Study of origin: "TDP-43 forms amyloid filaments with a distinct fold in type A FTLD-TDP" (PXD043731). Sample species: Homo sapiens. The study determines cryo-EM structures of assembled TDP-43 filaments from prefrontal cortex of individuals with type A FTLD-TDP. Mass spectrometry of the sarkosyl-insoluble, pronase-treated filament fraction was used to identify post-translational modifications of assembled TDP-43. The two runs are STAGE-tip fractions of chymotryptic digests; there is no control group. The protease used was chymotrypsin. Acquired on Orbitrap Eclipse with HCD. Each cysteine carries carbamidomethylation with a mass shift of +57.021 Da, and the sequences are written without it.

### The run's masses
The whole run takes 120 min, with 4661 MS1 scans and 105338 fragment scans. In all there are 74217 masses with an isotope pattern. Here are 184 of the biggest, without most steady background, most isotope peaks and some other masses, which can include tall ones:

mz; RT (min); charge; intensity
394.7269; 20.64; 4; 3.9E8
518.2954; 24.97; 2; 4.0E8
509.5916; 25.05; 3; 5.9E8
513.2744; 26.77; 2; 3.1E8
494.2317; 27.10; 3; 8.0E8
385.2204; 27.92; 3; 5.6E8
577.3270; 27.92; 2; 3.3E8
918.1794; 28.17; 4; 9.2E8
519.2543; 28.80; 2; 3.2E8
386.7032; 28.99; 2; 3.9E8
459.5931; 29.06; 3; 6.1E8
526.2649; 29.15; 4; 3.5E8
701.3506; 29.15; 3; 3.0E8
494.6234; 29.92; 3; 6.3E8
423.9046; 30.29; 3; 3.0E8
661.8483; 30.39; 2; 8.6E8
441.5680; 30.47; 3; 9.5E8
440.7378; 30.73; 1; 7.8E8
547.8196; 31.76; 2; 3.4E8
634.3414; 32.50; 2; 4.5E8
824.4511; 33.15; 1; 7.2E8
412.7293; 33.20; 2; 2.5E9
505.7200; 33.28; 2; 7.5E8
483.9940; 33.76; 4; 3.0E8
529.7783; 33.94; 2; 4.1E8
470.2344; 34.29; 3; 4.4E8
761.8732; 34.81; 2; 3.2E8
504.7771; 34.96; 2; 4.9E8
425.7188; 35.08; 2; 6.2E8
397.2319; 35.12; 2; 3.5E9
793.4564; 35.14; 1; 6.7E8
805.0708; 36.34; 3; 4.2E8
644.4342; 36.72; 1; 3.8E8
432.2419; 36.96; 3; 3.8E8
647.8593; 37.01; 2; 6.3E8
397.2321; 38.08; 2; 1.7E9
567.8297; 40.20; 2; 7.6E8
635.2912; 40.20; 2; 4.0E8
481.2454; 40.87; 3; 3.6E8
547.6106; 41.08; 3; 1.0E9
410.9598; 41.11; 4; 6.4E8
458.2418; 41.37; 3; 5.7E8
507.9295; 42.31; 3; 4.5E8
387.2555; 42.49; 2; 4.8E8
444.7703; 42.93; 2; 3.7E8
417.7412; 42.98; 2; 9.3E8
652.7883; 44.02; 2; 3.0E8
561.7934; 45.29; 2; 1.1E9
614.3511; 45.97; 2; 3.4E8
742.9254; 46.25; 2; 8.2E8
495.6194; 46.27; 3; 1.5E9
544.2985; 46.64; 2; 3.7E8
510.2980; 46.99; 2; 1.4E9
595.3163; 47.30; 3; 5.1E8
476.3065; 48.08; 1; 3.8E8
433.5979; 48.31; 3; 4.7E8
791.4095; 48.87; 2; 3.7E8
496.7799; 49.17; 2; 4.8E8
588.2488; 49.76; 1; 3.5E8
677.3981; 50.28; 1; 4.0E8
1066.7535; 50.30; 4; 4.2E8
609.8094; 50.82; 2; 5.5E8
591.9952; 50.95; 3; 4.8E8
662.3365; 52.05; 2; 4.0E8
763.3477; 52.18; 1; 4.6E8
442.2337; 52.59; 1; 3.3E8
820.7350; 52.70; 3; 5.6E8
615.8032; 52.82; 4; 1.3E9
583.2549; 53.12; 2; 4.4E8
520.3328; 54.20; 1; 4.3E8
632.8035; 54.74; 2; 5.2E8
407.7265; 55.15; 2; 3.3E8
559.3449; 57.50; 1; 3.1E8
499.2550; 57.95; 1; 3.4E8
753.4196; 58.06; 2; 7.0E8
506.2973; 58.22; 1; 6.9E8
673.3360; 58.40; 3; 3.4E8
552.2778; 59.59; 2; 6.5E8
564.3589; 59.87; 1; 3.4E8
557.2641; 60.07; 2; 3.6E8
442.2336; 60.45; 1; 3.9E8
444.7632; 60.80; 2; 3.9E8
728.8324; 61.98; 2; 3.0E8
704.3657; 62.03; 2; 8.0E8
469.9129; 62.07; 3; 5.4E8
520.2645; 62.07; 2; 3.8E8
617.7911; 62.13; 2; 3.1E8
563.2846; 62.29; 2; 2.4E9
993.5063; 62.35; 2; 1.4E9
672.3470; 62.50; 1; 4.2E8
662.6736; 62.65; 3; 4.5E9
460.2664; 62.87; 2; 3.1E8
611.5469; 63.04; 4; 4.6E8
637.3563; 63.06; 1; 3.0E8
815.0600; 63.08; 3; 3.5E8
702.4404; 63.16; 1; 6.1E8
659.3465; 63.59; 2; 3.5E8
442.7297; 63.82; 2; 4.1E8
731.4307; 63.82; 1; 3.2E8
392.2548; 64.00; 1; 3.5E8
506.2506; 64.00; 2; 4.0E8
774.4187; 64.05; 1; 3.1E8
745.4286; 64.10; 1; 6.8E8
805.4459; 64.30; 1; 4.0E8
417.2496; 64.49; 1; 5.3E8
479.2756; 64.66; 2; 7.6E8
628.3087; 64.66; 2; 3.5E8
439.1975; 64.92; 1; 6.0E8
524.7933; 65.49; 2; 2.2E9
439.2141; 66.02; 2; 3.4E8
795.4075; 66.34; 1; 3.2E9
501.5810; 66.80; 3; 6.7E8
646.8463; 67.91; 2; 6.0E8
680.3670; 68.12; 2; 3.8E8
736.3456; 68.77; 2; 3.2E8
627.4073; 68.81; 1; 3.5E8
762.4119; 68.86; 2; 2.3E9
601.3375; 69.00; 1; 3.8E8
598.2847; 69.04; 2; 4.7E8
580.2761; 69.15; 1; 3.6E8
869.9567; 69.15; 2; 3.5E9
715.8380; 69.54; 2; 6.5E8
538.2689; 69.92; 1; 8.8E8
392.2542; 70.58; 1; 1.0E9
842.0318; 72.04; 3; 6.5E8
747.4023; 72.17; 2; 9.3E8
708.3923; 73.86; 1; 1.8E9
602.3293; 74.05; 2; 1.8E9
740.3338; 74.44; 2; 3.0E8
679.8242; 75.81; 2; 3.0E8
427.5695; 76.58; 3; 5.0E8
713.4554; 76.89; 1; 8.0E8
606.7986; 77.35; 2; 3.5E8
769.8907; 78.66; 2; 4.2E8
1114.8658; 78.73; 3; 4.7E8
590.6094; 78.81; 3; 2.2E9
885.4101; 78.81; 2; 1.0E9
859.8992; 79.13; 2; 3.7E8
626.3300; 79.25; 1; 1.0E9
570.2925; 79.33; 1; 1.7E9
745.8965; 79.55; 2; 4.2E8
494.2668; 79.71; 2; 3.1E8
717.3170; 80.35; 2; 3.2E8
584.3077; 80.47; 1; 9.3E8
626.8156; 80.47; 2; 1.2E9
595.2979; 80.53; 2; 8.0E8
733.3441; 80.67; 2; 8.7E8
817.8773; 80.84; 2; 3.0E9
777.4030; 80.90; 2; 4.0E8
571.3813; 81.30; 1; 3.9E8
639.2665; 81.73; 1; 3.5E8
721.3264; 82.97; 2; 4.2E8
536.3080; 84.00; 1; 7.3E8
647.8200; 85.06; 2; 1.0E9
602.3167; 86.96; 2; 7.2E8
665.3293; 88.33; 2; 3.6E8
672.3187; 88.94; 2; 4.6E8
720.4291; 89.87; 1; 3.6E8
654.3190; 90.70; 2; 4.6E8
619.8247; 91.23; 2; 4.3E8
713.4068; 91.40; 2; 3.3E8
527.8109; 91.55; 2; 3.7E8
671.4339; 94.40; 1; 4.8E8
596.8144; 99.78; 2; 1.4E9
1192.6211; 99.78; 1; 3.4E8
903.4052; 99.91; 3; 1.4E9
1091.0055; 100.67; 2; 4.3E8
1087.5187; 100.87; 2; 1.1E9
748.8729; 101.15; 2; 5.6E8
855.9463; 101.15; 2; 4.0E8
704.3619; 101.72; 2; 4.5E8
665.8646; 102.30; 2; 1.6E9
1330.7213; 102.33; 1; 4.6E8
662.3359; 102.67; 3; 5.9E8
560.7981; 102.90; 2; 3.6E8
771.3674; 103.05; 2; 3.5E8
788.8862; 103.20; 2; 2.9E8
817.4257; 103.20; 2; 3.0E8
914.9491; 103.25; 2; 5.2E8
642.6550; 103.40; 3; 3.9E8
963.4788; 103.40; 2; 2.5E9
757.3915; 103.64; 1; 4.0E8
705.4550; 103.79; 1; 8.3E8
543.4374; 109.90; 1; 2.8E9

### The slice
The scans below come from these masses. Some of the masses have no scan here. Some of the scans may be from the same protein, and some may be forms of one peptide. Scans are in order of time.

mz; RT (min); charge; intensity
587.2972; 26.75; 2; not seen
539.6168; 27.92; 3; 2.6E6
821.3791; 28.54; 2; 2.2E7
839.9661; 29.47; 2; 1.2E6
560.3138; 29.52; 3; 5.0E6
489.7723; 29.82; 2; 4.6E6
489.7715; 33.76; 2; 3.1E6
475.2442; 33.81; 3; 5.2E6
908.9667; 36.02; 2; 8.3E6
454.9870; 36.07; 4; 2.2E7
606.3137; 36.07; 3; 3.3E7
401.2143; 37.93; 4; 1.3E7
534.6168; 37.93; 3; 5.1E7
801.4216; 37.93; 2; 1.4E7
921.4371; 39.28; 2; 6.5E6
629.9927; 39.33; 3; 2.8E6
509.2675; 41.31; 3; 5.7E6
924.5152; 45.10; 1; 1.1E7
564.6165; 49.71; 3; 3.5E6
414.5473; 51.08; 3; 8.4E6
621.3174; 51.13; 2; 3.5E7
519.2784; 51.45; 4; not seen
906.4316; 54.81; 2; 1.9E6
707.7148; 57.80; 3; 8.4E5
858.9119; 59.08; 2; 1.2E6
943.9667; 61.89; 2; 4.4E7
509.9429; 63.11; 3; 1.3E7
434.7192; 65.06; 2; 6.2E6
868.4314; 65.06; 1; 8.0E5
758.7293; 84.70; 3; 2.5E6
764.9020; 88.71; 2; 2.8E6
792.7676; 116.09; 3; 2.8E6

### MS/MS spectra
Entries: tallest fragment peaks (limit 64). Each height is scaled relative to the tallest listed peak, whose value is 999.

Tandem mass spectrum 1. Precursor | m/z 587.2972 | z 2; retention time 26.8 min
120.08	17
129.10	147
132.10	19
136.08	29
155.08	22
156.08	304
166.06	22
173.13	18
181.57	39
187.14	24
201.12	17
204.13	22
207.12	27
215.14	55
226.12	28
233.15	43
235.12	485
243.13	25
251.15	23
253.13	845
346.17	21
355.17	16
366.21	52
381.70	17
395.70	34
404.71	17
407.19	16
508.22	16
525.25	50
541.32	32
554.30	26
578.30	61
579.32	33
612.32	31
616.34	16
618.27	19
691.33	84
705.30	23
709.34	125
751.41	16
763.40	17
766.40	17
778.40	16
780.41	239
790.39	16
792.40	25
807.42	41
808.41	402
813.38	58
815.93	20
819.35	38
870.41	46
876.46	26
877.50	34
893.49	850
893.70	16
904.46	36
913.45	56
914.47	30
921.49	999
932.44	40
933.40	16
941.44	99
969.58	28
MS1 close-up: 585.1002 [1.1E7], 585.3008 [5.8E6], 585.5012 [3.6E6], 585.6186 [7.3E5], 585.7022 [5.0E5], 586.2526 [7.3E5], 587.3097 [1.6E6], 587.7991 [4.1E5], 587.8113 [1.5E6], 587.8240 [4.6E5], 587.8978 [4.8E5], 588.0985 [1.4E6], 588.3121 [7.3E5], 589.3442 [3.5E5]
First choice: AQQRDVDGATL 0.60
From: Alpha-internexin (INA, Q16352), if the peptide is right
Peak annotations: 941.44: b9+; 813.38: b7+; 913.45: a9+; 215.14: y2-H2O+; 870.41: b8+; 233.15: y2+; 132.10: y1+

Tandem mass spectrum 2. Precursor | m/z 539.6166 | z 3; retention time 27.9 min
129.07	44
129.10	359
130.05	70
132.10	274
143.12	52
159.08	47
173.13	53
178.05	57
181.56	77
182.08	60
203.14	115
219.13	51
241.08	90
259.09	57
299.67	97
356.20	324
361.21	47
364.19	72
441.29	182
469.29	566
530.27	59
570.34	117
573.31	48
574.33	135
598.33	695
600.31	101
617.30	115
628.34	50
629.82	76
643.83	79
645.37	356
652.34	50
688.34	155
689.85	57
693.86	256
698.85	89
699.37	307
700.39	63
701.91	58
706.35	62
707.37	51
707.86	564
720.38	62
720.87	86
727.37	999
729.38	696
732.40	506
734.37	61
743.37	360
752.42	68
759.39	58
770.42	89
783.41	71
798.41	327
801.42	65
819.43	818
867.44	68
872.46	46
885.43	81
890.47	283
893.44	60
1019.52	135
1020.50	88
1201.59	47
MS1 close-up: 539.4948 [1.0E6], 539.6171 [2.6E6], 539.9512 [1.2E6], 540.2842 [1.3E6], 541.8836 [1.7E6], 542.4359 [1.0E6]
First choice: RAQLEEASSARSQAL 0.99
From: Alpha-internexin (INA, Q16352)
Peak annotations: 727.37: b6+; 819.43: y8+; 598.33: b5+; 469.29: b4+; 707.86: b13++; 732.40: y7+; 743.37: b14++; 645.37: y6+; 798.41: b7+; 356.20: b3+; 890.47: y9+; 132.10: y1+; 441.29: a4+; 1019.52: y10+; 574.33: y5+; 570.34: a5+; 203.14: y2+; 600.31: b11++; 299.67: b5++; 241.08: int(EE-H2O); 698.85: b13-H2O++; 770.42: a7+; 643.83: b12++; 364.19: b6++; 867.44: b8-H2O+; 801.42: y8-H2O+; 734.37: b14-H2O++; 259.09: int(EE); 628.34: y6-NH3+; 159.08: int(AS); 872.46: y9-H2O+

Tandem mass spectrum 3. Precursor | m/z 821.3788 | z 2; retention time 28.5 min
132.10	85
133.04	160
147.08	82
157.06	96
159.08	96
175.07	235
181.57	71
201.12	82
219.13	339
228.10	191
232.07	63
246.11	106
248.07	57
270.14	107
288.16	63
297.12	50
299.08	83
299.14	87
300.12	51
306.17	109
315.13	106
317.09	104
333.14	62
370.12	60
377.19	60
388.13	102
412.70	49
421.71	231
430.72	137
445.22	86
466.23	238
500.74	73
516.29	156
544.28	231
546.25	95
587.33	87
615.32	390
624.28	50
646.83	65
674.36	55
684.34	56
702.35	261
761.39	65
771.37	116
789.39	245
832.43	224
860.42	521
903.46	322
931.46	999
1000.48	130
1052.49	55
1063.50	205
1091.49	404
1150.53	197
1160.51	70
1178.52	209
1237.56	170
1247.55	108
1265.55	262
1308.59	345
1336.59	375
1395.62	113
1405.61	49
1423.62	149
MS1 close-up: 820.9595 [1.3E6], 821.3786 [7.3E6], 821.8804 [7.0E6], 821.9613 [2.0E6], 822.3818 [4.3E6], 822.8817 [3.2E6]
First choice: SRSNVASSAACSSASSL 0.99
From: Alpha-internexin (INA, Q16352)
Peak annotations: 931.46: b10+; 860.42: b9+; 1091.49: b11+; 615.32: b6+; 1336.59: b14+; 1308.59: a14+; 219.13: y2+; 903.46: a10+; 1265.55: b13+; 702.35: b7+; 789.39: b8+; 466.23: b10++; 175.07: int(SS); 421.71: b9-H2O++; 544.28: b5+; 832.43: a9+; 1178.52: b12+; 1063.50: a11+; 1150.53: a12+; 228.10: int(ASS-H2O); 1237.56: a13+; 133.04: immonium C(cam); 516.29: a5+; 1423.62: b15+; 430.72: b9++; 771.37: b8-H2O+; 1395.62: a15+; 306.17: y3+; 1247.55: b13-H2O+; 246.11: int(ASS); 159.08: int(AS); 157.06: int(SS-H2O); 546.25: b11++; 587.33: a6+; 445.22: b4+; 132.10: y1+; 201.12: y2-H2O+; 147.08: int(SS-CO); 1160.51: b12-H2O+; 761.39: a8+; 232.07: int(AC); 288.16: y3-H2O+; 333.14: int(SSAS); 248.07: int(CS); 684.34: b7-H2O+; 674.36: a7+; 624.28: b13-H2O++; 1405.61: b15-H2O+

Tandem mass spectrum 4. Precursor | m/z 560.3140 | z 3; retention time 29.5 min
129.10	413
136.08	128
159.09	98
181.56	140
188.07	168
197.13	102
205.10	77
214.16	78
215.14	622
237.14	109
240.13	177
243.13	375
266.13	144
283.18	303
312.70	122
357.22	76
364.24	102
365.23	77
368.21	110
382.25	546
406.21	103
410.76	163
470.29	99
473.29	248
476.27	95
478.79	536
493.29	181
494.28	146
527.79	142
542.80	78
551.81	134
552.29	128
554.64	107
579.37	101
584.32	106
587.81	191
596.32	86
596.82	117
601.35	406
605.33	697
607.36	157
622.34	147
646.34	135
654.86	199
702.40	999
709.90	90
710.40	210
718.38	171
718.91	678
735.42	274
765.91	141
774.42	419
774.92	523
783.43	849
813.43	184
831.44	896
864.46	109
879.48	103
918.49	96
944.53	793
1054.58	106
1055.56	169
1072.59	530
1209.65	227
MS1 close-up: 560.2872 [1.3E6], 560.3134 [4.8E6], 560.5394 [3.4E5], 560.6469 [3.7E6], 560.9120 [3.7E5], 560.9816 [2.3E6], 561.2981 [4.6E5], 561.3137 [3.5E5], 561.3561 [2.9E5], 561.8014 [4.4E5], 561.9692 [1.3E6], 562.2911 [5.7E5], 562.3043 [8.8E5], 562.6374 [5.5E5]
First choice: IEKVHQLETQNRAL 0.99
From: Alpha-internexin (INA, Q16352)
Peak annotations: 702.40: y6+; 831.44: y7+; 783.43: y13++; 944.53: y8+; 605.33: y10++; 718.91: y12++; 215.14: a2+; 1072.59: y9+; 774.92: y13-NH3++; 774.42: b13++; 601.35: y5+; 243.13: b2+; 735.42: b6+; 473.29: y4+; 1209.65: y10+; 710.40: y12-NH3++; 654.86: y11++; 813.43: y7-H2O+; 493.29: int(KVHQ); 1055.56: y9-NH3+; 607.36: b5+; 494.28: int(EKVH); 266.13: int(HQ); 527.79: y9-H2O++; 765.91: b13-NH3++; 646.34: y11-NH3++; 596.82: y10-NH3++; 368.21: b6++; 237.14: int(VH); 554.64: prec-NH3+++; 584.32: y5-NH3+; 1054.58: y9-H2O+; 579.37: a5+; 709.90: y12-H2O++; 596.32: y10-H2O++; 365.23: int(KVH); 357.22: int(EKV)

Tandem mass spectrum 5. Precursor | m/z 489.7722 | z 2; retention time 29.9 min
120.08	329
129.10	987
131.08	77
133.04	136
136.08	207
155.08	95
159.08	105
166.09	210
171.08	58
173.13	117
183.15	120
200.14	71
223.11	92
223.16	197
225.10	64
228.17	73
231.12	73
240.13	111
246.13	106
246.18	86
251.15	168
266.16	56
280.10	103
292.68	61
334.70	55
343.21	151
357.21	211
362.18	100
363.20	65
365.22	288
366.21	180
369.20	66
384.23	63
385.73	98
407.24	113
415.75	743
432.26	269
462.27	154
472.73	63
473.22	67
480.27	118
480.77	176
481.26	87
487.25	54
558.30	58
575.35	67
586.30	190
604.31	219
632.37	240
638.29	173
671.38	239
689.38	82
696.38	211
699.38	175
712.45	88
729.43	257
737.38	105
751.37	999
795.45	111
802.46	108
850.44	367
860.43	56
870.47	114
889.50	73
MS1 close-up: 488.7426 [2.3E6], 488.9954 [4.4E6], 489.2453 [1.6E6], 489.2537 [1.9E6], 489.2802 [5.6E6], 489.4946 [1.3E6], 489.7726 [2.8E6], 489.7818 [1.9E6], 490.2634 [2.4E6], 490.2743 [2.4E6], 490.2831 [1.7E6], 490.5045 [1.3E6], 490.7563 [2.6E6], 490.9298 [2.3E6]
First choice: KVFGDGSRL 0.99
From: Alpha-internexin (INA, Q16352)
Peak annotations: 751.37: y7+; 850.44: y8+; 120.08: immonium F; 432.26: b4+; 604.31: b6+; 586.30: b6-H2O+; 480.77: prec-H2O++; 481.26: prec-NH3++; 228.17: b2+

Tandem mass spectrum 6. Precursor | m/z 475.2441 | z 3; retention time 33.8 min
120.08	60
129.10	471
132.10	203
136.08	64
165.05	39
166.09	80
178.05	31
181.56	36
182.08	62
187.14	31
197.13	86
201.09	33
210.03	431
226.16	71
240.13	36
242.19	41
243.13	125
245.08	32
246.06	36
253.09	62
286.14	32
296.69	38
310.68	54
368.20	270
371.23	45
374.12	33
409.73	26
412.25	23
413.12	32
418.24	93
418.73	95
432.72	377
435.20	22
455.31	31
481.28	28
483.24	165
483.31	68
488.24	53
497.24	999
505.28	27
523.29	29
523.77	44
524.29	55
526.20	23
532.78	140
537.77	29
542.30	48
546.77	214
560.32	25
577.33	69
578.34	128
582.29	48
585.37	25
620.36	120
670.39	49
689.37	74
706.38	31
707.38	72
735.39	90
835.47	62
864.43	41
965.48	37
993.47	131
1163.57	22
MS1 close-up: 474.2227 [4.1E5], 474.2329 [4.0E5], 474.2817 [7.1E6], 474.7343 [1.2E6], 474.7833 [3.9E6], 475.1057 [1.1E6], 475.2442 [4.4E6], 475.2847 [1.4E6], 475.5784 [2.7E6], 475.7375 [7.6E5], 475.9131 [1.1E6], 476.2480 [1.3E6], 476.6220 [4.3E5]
First choice: VRQVHDEEVAEL 0.99
From: Alpha-internexin (INA, Q16352)
Peak annotations: 497.24: b8++; 432.72: b7++; 368.20: b6++; 546.77: b9++; 132.10: y1+; 993.47: b8+; 243.13: y2-H2O+; 620.36: b5+; 735.39: b6+; 483.31: b4+; 253.09: int(HD); 120.08: b2-NH3++; 310.68: b5++; 488.24: b8-H2O++; 582.29: b10++; 864.43: b7+; 965.48: a8+; 201.09: int(AE); 374.12: int(DEE); 245.08: int(DE); 455.31: a4+; 537.77: b9-H2O++; 1163.57: b10+

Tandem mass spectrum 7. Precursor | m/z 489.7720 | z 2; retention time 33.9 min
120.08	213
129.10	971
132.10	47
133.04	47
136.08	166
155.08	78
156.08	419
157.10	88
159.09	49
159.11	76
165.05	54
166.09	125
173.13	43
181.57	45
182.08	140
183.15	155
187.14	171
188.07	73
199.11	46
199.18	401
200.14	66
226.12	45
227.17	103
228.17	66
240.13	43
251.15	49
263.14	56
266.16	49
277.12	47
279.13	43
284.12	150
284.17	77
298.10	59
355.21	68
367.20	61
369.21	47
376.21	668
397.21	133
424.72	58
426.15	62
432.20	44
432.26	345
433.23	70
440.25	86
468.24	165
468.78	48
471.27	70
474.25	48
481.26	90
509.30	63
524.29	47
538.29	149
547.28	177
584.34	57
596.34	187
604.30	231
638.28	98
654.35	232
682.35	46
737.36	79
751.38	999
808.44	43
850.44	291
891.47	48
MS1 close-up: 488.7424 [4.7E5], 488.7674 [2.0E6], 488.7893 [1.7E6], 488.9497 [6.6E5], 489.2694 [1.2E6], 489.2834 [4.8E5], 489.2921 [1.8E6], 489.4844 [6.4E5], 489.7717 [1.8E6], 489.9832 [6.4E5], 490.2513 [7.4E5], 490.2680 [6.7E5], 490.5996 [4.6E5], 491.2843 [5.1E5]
Same precursor as scan 5, but 4 min later. Shared peaks include scan 5's b2+, b4+, b6+, y7+ and y8+.
First choice: KVFGDGSRL 0.99
From: Alpha-internexin (INA, Q16352)
Peak annotations: 751.38: y7+; 432.26: b4+; 850.44: y8+; 604.30: b6+; 120.08: immonium F; 547.28: b5+; 481.26: prec-NH3++; 228.17: b2+; 132.10: y1+

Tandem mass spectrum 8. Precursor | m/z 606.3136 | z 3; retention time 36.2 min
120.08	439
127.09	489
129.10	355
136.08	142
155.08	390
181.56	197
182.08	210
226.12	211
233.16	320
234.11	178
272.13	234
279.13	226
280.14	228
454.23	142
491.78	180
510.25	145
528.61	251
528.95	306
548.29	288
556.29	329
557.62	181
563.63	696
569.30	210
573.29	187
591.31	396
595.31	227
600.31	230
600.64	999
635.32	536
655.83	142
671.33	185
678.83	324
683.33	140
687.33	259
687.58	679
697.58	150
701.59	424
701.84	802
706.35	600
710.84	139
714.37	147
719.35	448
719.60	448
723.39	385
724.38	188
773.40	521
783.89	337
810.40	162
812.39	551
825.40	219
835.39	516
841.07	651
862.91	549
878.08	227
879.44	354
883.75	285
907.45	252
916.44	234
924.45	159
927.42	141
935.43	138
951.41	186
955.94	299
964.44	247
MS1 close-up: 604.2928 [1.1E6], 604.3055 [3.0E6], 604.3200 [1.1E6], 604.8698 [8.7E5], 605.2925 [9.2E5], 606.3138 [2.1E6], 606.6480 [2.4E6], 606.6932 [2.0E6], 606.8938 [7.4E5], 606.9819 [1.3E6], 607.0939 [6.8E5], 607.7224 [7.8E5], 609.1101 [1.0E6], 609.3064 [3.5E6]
First choice: RDLRAQLEEASSARSQ 0.99
From: Alpha-internexin (INA, Q16352)
Peak annotations: 600.64: prec-NH3+++; 706.35: y7+; 635.32: y6+; 773.40: y14++; 835.39: y8+; 723.39: b6-NH3+; 556.29: b9++; 548.29: y5+; 964.44: y9+; 272.13: b2+; 600.31: prec-H2O+++; 491.78: b8++; 234.11: y2+; 714.37: b13++

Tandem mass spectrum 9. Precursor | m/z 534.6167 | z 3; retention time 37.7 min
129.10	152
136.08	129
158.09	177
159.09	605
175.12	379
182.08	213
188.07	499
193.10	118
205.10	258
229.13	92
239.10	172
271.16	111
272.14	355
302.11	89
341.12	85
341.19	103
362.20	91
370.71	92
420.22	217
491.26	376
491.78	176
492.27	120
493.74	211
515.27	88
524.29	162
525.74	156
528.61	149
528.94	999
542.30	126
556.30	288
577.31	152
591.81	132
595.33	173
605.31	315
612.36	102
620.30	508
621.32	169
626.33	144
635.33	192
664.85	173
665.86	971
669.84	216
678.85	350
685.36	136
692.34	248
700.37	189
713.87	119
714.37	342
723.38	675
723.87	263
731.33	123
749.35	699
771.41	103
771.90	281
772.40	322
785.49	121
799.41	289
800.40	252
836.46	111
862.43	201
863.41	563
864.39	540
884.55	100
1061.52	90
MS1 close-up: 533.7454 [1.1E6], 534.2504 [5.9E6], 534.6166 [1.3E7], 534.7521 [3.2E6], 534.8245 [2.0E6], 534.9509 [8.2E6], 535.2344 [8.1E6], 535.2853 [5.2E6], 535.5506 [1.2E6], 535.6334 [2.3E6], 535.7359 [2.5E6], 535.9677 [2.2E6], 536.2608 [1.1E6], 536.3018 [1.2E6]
Against scan 8, this peptide measures about 215.09 Da lighter. The peaks in common include that scan's b2+, b8++, b9++ and b13++. Moved by the same mass, divided by the ion's charge: that scan's y6+ to 420.22 (y4+ here), y7+ to 491.26 (y5+ here), y8+ to 620.30 (y6+ here), y9+ to 749.35 (y7+ here), y14++ to 665.86 (y12++ here).
First choice: RDLRAQLEEASSAR 0.99
From: Alpha-internexin (INA, Q16352)
Peak annotations: 528.94: prec-NH3+++; 665.86: y12++; 749.35: y7+; 723.38: y13++; 620.30: y6+; 175.12: y1+; 491.26: y5+; 272.14: b2+; 678.85: b12++; 714.37: b13++; 556.30: b9++; 420.22: y4+; 669.84: b12-H2O++; 862.43: y8+; 635.33: b11++; 158.09: y1-NH3+; 491.78: b8++; 595.33: b5-NH3+; 524.29: b4-NH3+; 528.61: prec-H2O+++; 626.33: b11-H2O++; 591.81: b10++; 731.33: y7-H2O+; 836.46: b7-NH3+; 271.16: b4++; 612.36: b5+; 370.71: b6++; 229.13: y2-NH3+; 362.20: b6-NH3++; 1061.52: y10+

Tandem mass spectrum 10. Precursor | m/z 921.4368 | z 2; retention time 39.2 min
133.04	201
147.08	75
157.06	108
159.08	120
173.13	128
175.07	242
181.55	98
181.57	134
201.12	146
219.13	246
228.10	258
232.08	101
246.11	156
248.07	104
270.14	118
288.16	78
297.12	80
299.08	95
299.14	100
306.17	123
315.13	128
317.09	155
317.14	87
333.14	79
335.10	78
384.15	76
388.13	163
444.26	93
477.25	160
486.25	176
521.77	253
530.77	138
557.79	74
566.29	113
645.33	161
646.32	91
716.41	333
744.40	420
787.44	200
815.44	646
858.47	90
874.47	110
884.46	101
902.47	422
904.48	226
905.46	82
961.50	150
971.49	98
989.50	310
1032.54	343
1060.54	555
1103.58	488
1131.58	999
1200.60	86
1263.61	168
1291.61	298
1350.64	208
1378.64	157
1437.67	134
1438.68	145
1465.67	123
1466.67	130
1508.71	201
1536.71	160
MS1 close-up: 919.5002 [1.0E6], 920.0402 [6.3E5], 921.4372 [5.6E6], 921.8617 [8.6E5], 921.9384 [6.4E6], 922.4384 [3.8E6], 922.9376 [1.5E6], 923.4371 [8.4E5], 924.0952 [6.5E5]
Relative to scan 3, the neutral mass is about 200.12 Da heavier. The peaks in common include that scan's y2+ and y3+. Moved by the same mass: scan 3's b4+ to 645.33 (b6+ here), b5+ to 744.40 (b7+ here), b6+ to 815.44 (b8+ here), b7+ to 902.47 (b9+ here), b8+ to 989.50 (b10+ here).
First choice: SLSRSNVASSAACSSASSL 0.99
From: Alpha-internexin (INA, Q16352)
Peak annotations: 1131.58: b12+; 815.44: b8+; 1060.54: b11+; 1103.58: a12+; 902.47: b9+; 744.40: b7+; 1032.54: a11+; 716.41: a7+; 989.50: b10+; 1291.61: b13+; 228.10: int(ASS-H2O); 521.77: b11-H2O++; 219.13: y2+; 175.07: int(SS); 1350.64: a14+; 1508.71: a16+; 133.04: immonium C(cam); 787.44: a8+; 486.25: b10-H2O++; 1263.61: a13+; 645.33: b6+; 1536.71: b16+; 1378.64: b14+; 246.11: int(ASS); 317.09: int(CSS-H2O); 961.50: a10+; 201.12: b2+; 1438.68: a15+ M+1; 530.77: b11++; 1437.67: a15+; 1466.67: b15+ M+1; 173.13: a2+; 1465.67: b15+; 306.17: y3+; 159.08: int(AS); 270.14: b3-H2O+; 566.29: b12++; 157.06: int(SS-H2O); 248.07: int(CS); 232.08: int(AC); 884.46: b9-H2O+; 971.49: b10-H2O+; 444.26: b4+; 317.14: int(ASSA); 333.14: int(SSAS); 288.16: b3+; 335.10: int(CSS); 147.08: int(SS-CO)

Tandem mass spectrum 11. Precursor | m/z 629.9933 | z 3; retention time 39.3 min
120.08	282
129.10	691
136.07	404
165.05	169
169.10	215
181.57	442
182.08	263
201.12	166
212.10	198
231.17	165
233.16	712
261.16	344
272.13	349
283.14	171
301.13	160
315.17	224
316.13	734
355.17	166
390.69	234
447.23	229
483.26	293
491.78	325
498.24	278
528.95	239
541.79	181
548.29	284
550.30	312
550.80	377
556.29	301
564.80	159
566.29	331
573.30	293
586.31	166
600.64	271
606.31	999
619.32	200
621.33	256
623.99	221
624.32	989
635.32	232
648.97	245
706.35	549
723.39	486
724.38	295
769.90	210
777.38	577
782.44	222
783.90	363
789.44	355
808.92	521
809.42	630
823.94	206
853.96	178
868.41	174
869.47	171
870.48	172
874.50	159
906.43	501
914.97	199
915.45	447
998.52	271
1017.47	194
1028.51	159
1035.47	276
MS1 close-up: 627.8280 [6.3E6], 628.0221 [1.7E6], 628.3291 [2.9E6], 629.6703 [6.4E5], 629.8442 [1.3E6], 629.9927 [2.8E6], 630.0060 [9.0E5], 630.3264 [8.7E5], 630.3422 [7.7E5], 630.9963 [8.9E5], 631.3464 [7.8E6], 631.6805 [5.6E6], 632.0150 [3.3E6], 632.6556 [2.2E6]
Relative to scan 8, this peptide measures about 71.04 Da heavier. Recurring here: that scan's b2+, b8++ and b9++. Shifted by that mass: scan 8's y5+ to 619.32 (y6+ here), y6+ to 706.35 (y7+ here), y7+ to 777.38 (y8+ here), y8+ to 906.43 (y9+ here), y9+ to 1035.47 (y10+ here).
First choice: RDLRAQLEEASSARSQA 0.90
From: Alpha-internexin (INA, Q16352)
Peak annotations: 624.32: prec-NH3+++; 809.42: y15++ M+1; 777.38: y8+; 706.35: y7+; 808.92: y15++; 906.43: y9+; 723.39: b6-NH3+; 783.90: b14-NH3++; 272.13: b2+; 491.78: b8++; 556.29: b9++; 483.26: b8-NH3++; 1035.47: y10+; 635.32: b11++; 623.99: prec-H2O+++; 619.32: y6+; 1017.47: y10-H2O+

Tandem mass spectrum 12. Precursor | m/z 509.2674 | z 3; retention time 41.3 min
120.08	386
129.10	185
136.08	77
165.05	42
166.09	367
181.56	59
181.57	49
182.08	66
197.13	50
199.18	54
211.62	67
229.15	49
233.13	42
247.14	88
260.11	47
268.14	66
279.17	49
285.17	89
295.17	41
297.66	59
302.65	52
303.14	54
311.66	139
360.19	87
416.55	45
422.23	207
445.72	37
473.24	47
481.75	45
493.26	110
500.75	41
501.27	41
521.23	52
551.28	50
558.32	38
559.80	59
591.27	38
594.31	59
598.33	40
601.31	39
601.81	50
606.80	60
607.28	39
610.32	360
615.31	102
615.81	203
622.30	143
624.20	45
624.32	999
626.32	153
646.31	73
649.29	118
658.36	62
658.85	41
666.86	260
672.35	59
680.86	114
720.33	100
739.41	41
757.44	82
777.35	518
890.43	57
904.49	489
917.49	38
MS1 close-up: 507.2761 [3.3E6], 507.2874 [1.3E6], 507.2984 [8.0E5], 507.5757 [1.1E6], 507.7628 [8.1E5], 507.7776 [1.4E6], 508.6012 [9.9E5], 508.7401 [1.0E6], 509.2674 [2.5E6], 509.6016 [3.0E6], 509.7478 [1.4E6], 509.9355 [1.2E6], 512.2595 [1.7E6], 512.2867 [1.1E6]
First choice: QRHAEPSRVGELF 0.99
From: Alpha-internexin (INA, Q16352)
Peak annotations: 624.32: b11++; 904.49: y8+; 120.08: immonium F; 166.09: y1+; 422.23: b3+; 615.81: b11-NH3++; 626.32: int(PSRVGE); 622.30: b5+; 311.66: b5++; 680.86: b12++; 493.26: b4+; 615.31: b11-H2O++; 285.17: b2+; 247.14: b4++; 211.62: b3++; 268.14: b2-NH3+; 594.31: a5+; 559.80: b10++; 672.35: b12-NH3++; 303.14: b5-NH3++; 302.65: b5-H2O++; 551.28: b10-NH3++; 279.17: y2+; 473.24: b8-NH3++; 481.75: b8++

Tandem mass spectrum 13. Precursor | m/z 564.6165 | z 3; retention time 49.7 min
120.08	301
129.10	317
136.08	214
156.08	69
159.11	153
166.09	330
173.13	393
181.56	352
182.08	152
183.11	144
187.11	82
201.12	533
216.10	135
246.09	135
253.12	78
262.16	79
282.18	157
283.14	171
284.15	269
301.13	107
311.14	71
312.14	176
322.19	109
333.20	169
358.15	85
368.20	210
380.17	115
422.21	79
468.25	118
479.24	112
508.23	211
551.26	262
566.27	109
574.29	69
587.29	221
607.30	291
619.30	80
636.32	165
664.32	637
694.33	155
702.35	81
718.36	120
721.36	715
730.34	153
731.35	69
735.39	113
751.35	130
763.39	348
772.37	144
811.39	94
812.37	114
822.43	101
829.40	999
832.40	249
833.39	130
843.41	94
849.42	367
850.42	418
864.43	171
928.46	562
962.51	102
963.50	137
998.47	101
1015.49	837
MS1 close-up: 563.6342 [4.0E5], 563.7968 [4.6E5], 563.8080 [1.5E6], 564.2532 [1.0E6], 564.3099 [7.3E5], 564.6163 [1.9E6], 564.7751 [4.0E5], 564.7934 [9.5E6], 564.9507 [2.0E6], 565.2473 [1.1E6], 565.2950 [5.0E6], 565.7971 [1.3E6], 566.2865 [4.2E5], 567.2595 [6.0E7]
First choice: TNEKEQLQGLNDRF 0.99
From: Alpha-internexin (INA, Q16352)
Peak annotations: 721.36: y6+; 849.42: y7+; 166.09: y1+; 120.08: immonium F; 551.26: y4+; 832.40: y7-NH3+; 730.34: b6+; 216.10: b2+; 322.19: y2+; 962.51: y8+; 843.41: b7+; 422.21: b7++

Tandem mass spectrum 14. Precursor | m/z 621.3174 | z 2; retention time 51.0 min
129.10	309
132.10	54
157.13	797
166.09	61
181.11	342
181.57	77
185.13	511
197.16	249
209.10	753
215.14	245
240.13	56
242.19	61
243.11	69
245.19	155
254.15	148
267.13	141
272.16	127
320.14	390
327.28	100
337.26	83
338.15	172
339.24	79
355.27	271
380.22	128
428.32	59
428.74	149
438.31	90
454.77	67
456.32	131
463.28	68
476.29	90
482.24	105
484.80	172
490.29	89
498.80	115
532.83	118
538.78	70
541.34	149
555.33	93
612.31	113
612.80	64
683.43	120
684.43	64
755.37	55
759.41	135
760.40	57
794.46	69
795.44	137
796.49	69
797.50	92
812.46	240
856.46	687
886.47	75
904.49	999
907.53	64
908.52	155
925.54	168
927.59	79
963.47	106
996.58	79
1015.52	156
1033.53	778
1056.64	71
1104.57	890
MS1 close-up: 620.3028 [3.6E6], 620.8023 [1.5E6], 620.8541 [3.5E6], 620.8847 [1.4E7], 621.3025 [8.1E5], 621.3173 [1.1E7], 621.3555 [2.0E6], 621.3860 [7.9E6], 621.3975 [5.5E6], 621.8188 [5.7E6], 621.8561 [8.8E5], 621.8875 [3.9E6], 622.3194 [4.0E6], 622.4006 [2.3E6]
Relative to scan 12, the neutral mass is about 284.16 Da lighter. Shared peaks include that scan's y1+ and y8+. Shifted by that mass, divided by the ion's charge: that scan's b4+ to 209.10 (b2+ here), b5+ to 338.15 (b3+ here), b11++ to 482.24 (b9++ here), b12++ to 538.78 (b10++ here).
First choice: HAEPSRVGELF 0.99
From: Alpha-internexin (INA, Q16352)
Peak annotations: 904.49: y8+; 1104.57: y10+; 1033.53: y9+; 209.10: b2+; 320.14: b3-H2O+; 181.11: a2+; 338.15: b3+; 1015.52: y9-H2O+; 612.31: prec-H2O++; 963.47: b9+; 482.24: b9++; 886.47: y8-H2O+; 538.78: b10++; 612.80: prec-NH3++; 166.09: y1+

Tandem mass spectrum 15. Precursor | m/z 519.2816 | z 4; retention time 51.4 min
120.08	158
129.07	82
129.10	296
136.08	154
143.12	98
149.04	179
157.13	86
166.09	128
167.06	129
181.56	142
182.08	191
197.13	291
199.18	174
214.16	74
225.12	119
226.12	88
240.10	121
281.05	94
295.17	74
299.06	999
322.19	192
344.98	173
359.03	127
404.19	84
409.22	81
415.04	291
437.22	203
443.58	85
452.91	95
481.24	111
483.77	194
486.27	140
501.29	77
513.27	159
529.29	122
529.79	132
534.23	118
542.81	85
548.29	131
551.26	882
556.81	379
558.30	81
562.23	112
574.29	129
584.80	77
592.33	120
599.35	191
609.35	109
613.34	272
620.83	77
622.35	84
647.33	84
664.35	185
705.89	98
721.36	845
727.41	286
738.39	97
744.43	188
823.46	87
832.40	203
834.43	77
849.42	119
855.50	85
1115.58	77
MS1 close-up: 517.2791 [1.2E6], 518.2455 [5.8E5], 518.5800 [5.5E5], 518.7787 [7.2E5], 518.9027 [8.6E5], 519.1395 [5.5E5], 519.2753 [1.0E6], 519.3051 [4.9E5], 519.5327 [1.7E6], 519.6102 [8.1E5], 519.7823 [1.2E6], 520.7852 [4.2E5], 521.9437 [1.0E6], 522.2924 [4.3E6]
Relative to scan 13, this peptide measures about 382.27 Da heavier. Shared peaks include that scan's y1+, y2+, y4+, y6+ and y7+. Moved by the same mass, divided by the ion's charge: scan 13's b7++ to 613.34 (b10++ here).
First choice: IIRTNEKEQLQGLNDRF 0.99
From: Alpha-internexin (INA, Q16352)
Peak annotations: 551.26: y4+; 721.36: y6+; 556.81: b9++; 727.41: b6+; 613.34: b10++; 437.22: y3+; 832.40: y7-NH3+; 483.77: b8-H2O++; 322.19: y2+; 664.35: y5+; 199.18: a2+; 120.08: immonium F; 548.29: b9-NH3++; 166.09: y1+; 849.42: y7+; 534.23: y4-NH3+; 705.89: b12++; 855.50: b7+

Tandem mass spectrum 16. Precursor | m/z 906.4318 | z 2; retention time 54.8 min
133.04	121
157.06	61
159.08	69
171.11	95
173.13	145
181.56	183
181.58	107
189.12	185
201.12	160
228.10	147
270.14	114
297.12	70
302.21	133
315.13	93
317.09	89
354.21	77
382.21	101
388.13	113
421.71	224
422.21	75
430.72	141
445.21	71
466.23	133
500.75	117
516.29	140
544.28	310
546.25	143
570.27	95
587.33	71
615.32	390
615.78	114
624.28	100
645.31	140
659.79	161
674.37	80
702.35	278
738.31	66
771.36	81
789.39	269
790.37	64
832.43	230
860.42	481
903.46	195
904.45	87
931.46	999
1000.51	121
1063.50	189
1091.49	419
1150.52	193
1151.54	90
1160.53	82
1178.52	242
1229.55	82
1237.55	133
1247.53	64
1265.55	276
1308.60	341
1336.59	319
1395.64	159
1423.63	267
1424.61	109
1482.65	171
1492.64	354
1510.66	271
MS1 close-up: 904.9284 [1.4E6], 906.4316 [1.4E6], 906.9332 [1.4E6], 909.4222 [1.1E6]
Relative to scan 3, the neutral mass is about 170.11 Da heavier. The peaks in common include scan 3's b10+, b10++, b11+, b11++, b12+, b13+, b14+ and b15+. Moved by the same mass: that scan's y1+ to 302.21 (y3+ here).
First choice: SRSNVASSAACSSASSLGL 0.99
From: Alpha-internexin (INA, Q16352)
Peak annotations: 931.46: b10+; 860.42: b9+; 1091.49: b11+; 615.32: b6+; 1492.64: b16-H2O+; 1308.60: a14+; 1336.59: b14+; 544.28: b5+; 702.35: b7+; 1265.55: b13+; 1510.66: b16+; 789.39: b8+; 1423.63: b15+; 1178.52: b12+; 832.43: a9+; 421.71: b9-H2O++; 903.46: a10+; 1150.52: a12+; 1063.50: a11+; 189.12: y2+; 1482.65: a16+; 659.79: b14-H2O++; 201.12: int(SL); 173.13: int(SL-CO); 546.25: b11++; 430.72: b9++; 516.29: a5+; 1237.55: a13+; 302.21: y3+; 466.23: b10++; 133.04: immonium C(cam); 624.28: b13-H2O++; 171.11: y2-H2O+; 422.21: b9-NH3++; 445.21: b4+; 159.08: int(AS); 1247.53: b13-H2O+

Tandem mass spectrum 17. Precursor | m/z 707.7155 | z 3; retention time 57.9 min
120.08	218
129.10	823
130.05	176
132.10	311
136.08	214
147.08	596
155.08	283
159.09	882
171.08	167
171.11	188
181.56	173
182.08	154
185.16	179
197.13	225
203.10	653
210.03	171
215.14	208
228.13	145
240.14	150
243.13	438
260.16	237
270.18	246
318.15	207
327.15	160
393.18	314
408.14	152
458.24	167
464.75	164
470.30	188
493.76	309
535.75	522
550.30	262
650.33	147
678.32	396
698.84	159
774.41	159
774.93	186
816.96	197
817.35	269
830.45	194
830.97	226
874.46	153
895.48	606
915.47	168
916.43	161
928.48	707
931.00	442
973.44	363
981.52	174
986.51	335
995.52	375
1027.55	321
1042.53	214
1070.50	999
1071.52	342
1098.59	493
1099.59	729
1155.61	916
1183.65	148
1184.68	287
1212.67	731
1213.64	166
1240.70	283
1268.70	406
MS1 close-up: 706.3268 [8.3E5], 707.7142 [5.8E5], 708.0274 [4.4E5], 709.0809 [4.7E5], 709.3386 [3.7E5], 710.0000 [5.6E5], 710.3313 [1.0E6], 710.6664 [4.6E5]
First choice: IEKVHQLETQNRALEAEL 0.90
From: Alpha-internexin (INA, Q16352)
Peak annotations: 895.48: b15++; 931.00: b16++; 243.13: b2+; 995.52: b17++; 986.51: b17-H2O++; 132.10: y1+; 830.97: b14++; 215.14: a2+; 470.30: b4+; 458.24: y8++; 774.41: b13++

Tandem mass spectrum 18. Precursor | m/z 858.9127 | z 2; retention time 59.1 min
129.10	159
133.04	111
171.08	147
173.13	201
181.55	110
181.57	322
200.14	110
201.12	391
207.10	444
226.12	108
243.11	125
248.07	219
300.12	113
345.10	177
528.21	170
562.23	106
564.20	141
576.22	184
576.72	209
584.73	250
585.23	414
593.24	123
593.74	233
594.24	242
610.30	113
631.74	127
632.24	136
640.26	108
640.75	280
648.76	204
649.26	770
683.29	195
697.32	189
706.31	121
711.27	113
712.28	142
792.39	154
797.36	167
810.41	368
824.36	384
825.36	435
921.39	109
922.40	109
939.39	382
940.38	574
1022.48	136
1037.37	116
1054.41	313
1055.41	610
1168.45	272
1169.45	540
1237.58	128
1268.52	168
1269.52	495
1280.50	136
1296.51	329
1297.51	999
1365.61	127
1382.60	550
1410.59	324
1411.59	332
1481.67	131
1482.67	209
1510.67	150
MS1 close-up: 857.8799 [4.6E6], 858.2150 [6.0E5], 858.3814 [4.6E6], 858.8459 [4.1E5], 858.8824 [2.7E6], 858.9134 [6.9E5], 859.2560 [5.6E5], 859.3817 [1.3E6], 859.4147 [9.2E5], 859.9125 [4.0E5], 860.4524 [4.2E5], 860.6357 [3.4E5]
First choice: GLTGSHGSLPDSQQLGY 0.60
From: CREB-regulated transcription coactivator 1 (CRTC1, Q6UUV9), if the peptide is right
Peak annotations: 810.41: b9+; 697.32: b8+; 792.39: b9-H2O+; 1022.48: b11+; 1237.58: b13+; 610.30: b7+

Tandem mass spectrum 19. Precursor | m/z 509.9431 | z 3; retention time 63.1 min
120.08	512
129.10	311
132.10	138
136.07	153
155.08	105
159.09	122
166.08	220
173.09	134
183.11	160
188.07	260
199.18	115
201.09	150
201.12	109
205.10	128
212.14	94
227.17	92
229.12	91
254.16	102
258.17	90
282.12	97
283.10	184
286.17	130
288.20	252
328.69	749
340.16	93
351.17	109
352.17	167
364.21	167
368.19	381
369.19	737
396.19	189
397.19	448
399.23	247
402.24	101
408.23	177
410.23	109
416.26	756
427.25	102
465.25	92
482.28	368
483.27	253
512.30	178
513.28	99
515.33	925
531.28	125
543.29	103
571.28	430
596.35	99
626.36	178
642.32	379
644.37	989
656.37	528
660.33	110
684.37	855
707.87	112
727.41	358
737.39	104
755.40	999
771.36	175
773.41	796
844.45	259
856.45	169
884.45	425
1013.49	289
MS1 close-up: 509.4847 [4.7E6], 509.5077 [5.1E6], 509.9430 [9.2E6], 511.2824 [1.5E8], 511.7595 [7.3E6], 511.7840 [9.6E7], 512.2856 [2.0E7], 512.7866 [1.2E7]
First choice: LERDGLAEEVQRL 0.99
From: Alpha-internexin (INA, Q16352)
Peak annotations: 755.40: b7+; 644.37: y5+; 515.33: y4+; 684.37: b6+; 773.41: y6+; 416.26: y3+; 656.37: a6+; 571.28: b5+; 884.45: b8+; 727.41: a7+; 1013.49: b9+; 844.45: y7+; 288.20: y2+; 399.23: b3+; 626.36: y5-H2O+; 856.45: a8+; 201.09: int(AE); 132.10: y1+; 173.09: int(AE-CO); 707.87: y12++; 201.12: int(EV-CO); 737.39: b7-H2O+; 543.29: a5+; 513.28: int(EVQR); 229.12: int(EV); 258.17: y4++

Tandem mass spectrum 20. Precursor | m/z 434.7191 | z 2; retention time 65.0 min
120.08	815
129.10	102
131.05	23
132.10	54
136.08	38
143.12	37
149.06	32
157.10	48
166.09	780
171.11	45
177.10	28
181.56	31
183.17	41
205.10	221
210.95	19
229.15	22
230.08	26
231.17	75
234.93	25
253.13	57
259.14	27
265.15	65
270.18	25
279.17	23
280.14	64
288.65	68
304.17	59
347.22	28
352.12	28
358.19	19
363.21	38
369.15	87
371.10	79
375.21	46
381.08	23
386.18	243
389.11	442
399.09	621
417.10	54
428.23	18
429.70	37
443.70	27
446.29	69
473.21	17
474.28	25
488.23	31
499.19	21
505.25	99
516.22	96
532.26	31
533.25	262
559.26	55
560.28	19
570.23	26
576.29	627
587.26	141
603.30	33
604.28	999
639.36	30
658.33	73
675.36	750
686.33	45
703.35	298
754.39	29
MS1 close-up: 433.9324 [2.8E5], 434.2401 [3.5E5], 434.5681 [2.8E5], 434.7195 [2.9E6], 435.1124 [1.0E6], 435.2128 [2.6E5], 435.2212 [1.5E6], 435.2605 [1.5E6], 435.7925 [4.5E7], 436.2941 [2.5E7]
First choice: NDRFAVF 0.99
From: Alpha-internexin (INA, Q16352)
Peak annotations: 604.28: b5+; 120.08: immonium F; 166.09: y1+; 675.36: a6+; 576.29: a5+; 703.35: b6+; 533.25: b4+; 386.18: b3+; 587.26: b5-NH3+; 505.25: a4+; 516.22: b4-NH3+; 369.15: b3-NH3+; 265.15: y2+; 375.21: int(RFA); 171.11: int(AV); 686.33: b6-NH3+; 143.12: int(AV-CO); 639.36: y5+; 754.39: y6+; 230.08: b2+; 474.28: int(RFAV); 358.19: a3+

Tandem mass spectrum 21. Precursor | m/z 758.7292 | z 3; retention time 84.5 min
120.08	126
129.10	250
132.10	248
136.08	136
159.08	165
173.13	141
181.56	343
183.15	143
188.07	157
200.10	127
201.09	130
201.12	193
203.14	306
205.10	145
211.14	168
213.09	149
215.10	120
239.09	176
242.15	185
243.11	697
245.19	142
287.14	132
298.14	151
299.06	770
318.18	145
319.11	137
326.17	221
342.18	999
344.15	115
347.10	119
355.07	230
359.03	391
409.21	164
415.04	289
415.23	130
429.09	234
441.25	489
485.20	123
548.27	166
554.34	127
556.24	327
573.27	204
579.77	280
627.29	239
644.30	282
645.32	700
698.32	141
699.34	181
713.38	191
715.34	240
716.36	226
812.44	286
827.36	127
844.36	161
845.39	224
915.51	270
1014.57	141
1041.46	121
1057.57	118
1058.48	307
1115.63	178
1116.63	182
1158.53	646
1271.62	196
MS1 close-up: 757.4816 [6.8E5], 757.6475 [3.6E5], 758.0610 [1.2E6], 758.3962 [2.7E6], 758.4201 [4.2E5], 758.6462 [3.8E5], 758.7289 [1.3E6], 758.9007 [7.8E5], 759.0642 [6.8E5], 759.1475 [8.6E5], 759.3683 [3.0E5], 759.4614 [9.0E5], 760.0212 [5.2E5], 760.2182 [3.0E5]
First choice: QASSQAAAEVDVTVAKPDLTSAL with an M+2 precursor 0.99
From: Alpha-internexin (INA, Q16352)
Peak annotations: 342.18: int(QAAA); 556.24: b6-NH3+; 1058.48: b11+; 203.14: y2+; 644.30: b7+; 915.51: y9+; 132.10: y1+; 715.34: b8+; 326.17: int(PDL); 573.27: b6+; 1116.63: y11+ M+1; 1115.63: y11+; 844.36: b9+; 698.32: b8-NH3+; 1014.57: y10+; 287.14: b3+; 200.10: b2+; 827.36: b9-NH3+; 485.20: b5-NH3+; 1041.46: b11-NH3+; 344.15: int(EVD)

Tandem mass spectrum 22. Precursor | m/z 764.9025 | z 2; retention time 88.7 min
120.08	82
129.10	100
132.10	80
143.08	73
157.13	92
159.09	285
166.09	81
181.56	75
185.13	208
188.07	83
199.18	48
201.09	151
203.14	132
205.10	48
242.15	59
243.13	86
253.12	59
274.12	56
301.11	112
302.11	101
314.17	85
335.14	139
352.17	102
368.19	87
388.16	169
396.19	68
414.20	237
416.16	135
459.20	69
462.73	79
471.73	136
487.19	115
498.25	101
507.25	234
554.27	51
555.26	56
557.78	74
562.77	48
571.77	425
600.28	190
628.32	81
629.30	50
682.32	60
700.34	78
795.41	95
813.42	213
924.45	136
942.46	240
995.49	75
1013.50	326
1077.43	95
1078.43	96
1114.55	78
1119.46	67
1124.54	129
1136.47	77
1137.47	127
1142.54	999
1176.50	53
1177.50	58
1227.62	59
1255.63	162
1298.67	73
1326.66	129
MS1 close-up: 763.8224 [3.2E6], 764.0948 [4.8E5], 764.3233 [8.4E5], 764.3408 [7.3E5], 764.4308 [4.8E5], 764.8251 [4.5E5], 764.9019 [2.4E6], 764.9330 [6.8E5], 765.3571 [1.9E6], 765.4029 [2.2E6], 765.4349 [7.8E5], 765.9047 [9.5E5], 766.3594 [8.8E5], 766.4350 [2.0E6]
First choice: ETQNRALEAELAAL 0.99
From: Alpha-internexin (INA, Q16352)
Peak annotations: 1142.54: b10+; 571.77: b10++; 1013.50: b9+; 942.46: b8+; 507.25: b9++; 813.42: b7+; 185.13: y2-H2O+; 1255.63: b11+; 201.09: int(EA); 471.73: b8++; 924.45: b8-H2O+; 203.14: y2+; 1326.66: b12+; 1124.54: b10-H2O+; 498.25: b9-H2O++; 795.41: b7-H2O+; 243.13: int(LE); 314.17: int(ALE); 628.32: b11++; 132.10: y1+; 462.73: b8-H2O++; 700.34: b6+; 1114.55: a10+; 995.49: b9-H2O+; 1298.67: a12+; 143.08: int(AA); 682.32: b6-H2O+; 629.30: b5+; 562.77: b10-H2O++

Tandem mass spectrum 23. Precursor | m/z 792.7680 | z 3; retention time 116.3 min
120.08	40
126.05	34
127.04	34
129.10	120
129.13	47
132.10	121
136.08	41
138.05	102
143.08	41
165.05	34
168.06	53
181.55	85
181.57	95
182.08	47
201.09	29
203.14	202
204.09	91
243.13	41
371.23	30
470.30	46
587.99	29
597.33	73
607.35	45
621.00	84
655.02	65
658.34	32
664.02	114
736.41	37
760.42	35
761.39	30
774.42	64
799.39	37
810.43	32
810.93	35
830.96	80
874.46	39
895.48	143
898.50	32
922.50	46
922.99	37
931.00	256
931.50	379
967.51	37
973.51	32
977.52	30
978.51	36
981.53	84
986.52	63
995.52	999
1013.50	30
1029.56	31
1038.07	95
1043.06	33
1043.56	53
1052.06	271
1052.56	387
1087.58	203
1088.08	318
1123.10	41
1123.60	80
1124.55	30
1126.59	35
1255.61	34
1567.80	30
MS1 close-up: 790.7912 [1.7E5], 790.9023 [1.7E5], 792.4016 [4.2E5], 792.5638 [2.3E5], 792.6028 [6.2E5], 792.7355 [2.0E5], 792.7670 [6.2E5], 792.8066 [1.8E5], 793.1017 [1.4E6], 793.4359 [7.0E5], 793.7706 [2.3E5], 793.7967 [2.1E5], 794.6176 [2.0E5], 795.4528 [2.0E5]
Compared with scan 17, this peptide measures about 255.16 Da heavier. Recurring here: scan 17's b2+, b4+, b13++, b14++, b15++, b16++, b17++ and y1+.
First choice: IEKVHQLETQNRALEAELAAL 0.99
From: Alpha-internexin (INA, Q16352)
Peak annotations: 995.52: b17++; 1052.56: b18++ M+1; 931.50: b16++ M+1; 1088.08: b19++ M+1; 1052.06: b18++; 931.00: b16++; 1087.58: b19++; 203.14: y2+; 895.48: b15++; 132.10: y1+; 830.96: b14++; 1123.60: y20-NH3++; 774.42: b13++; 986.52: b17-H2O++; 1043.56: b18-H2O++ M+1; 470.30: b4+; 607.35: b5+; 243.13: b2+; 1123.10: b20++; 143.08: int(AA); 1043.06: b18-H2O++; 371.23: b3+; 201.09: int(EA)

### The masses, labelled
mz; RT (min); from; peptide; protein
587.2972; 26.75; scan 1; AQQRDVDGATL (uncertain); INA, if the peptide is right
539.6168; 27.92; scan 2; RAQLEEASSARSQAL; INA
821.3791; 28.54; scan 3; SRSNVASSAACSSASSL; INA
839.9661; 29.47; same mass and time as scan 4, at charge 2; IEKVHQLETQNRAL; INA
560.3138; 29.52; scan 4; IEKVHQLETQNRAL; INA
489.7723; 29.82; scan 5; KVFGDGSRL; INA
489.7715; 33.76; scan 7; KVFGDGSRL; INA
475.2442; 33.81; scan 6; VRQVHDEEVAEL; INA
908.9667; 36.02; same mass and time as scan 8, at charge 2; RDLRAQLEEASSARSQ; INA
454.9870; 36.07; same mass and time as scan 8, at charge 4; RDLRAQLEEASSARSQ; INA
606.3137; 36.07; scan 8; RDLRAQLEEASSARSQ; INA
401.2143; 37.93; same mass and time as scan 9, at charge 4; RDLRAQLEEASSAR; INA
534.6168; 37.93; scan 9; RDLRAQLEEASSAR; INA
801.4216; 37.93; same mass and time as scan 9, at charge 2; RDLRAQLEEASSAR; INA
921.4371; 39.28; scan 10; SLSRSNVASSAACSSASSL; INA
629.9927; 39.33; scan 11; RDLRAQLEEASSARSQA; INA
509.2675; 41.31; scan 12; QRHAEPSRVGELF; INA
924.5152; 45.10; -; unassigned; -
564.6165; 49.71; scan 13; TNEKEQLQGLNDRF; INA
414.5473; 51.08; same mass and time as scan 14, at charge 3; HAEPSRVGELF; INA
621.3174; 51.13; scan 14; HAEPSRVGELF; INA
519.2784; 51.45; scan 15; IIRTNEKEQLQGLNDRF; INA
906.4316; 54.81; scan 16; SRSNVASSAACSSASSLGL; INA
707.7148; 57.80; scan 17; IEKVHQLETQNRALEAEL; INA
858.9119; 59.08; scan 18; GLTGSHGSLPDSQQLGY (uncertain); CRTC1, if the peptide is right
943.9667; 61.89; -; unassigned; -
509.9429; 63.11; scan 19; LERDGLAEEVQRL; INA
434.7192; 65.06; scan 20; NDRFAVF; INA
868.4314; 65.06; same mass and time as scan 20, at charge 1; NDRFAVF; INA
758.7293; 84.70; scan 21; QASSQAAAEVDVTVAKPDLTSAL with an M+2 precursor; INA
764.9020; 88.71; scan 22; ETQNRALEAELAAL; INA
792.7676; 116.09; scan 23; IEKVHQLETQNRALEAELAAL; INA

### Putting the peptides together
- Scans 2, 3, 4, 5, 6, 7, 8, 9, 10, 11, 12, 13, 14, 15, 16, 17, 19, 20, 21, 22 and 23: 20 peptides of Alpha-internexin (INA, Q16352). These scans cover residues 17-25, 42-62, 89-129, 131-143, 148-178, 227-238 and 243-265 of its 499 residues. Scan 1 may belong here too.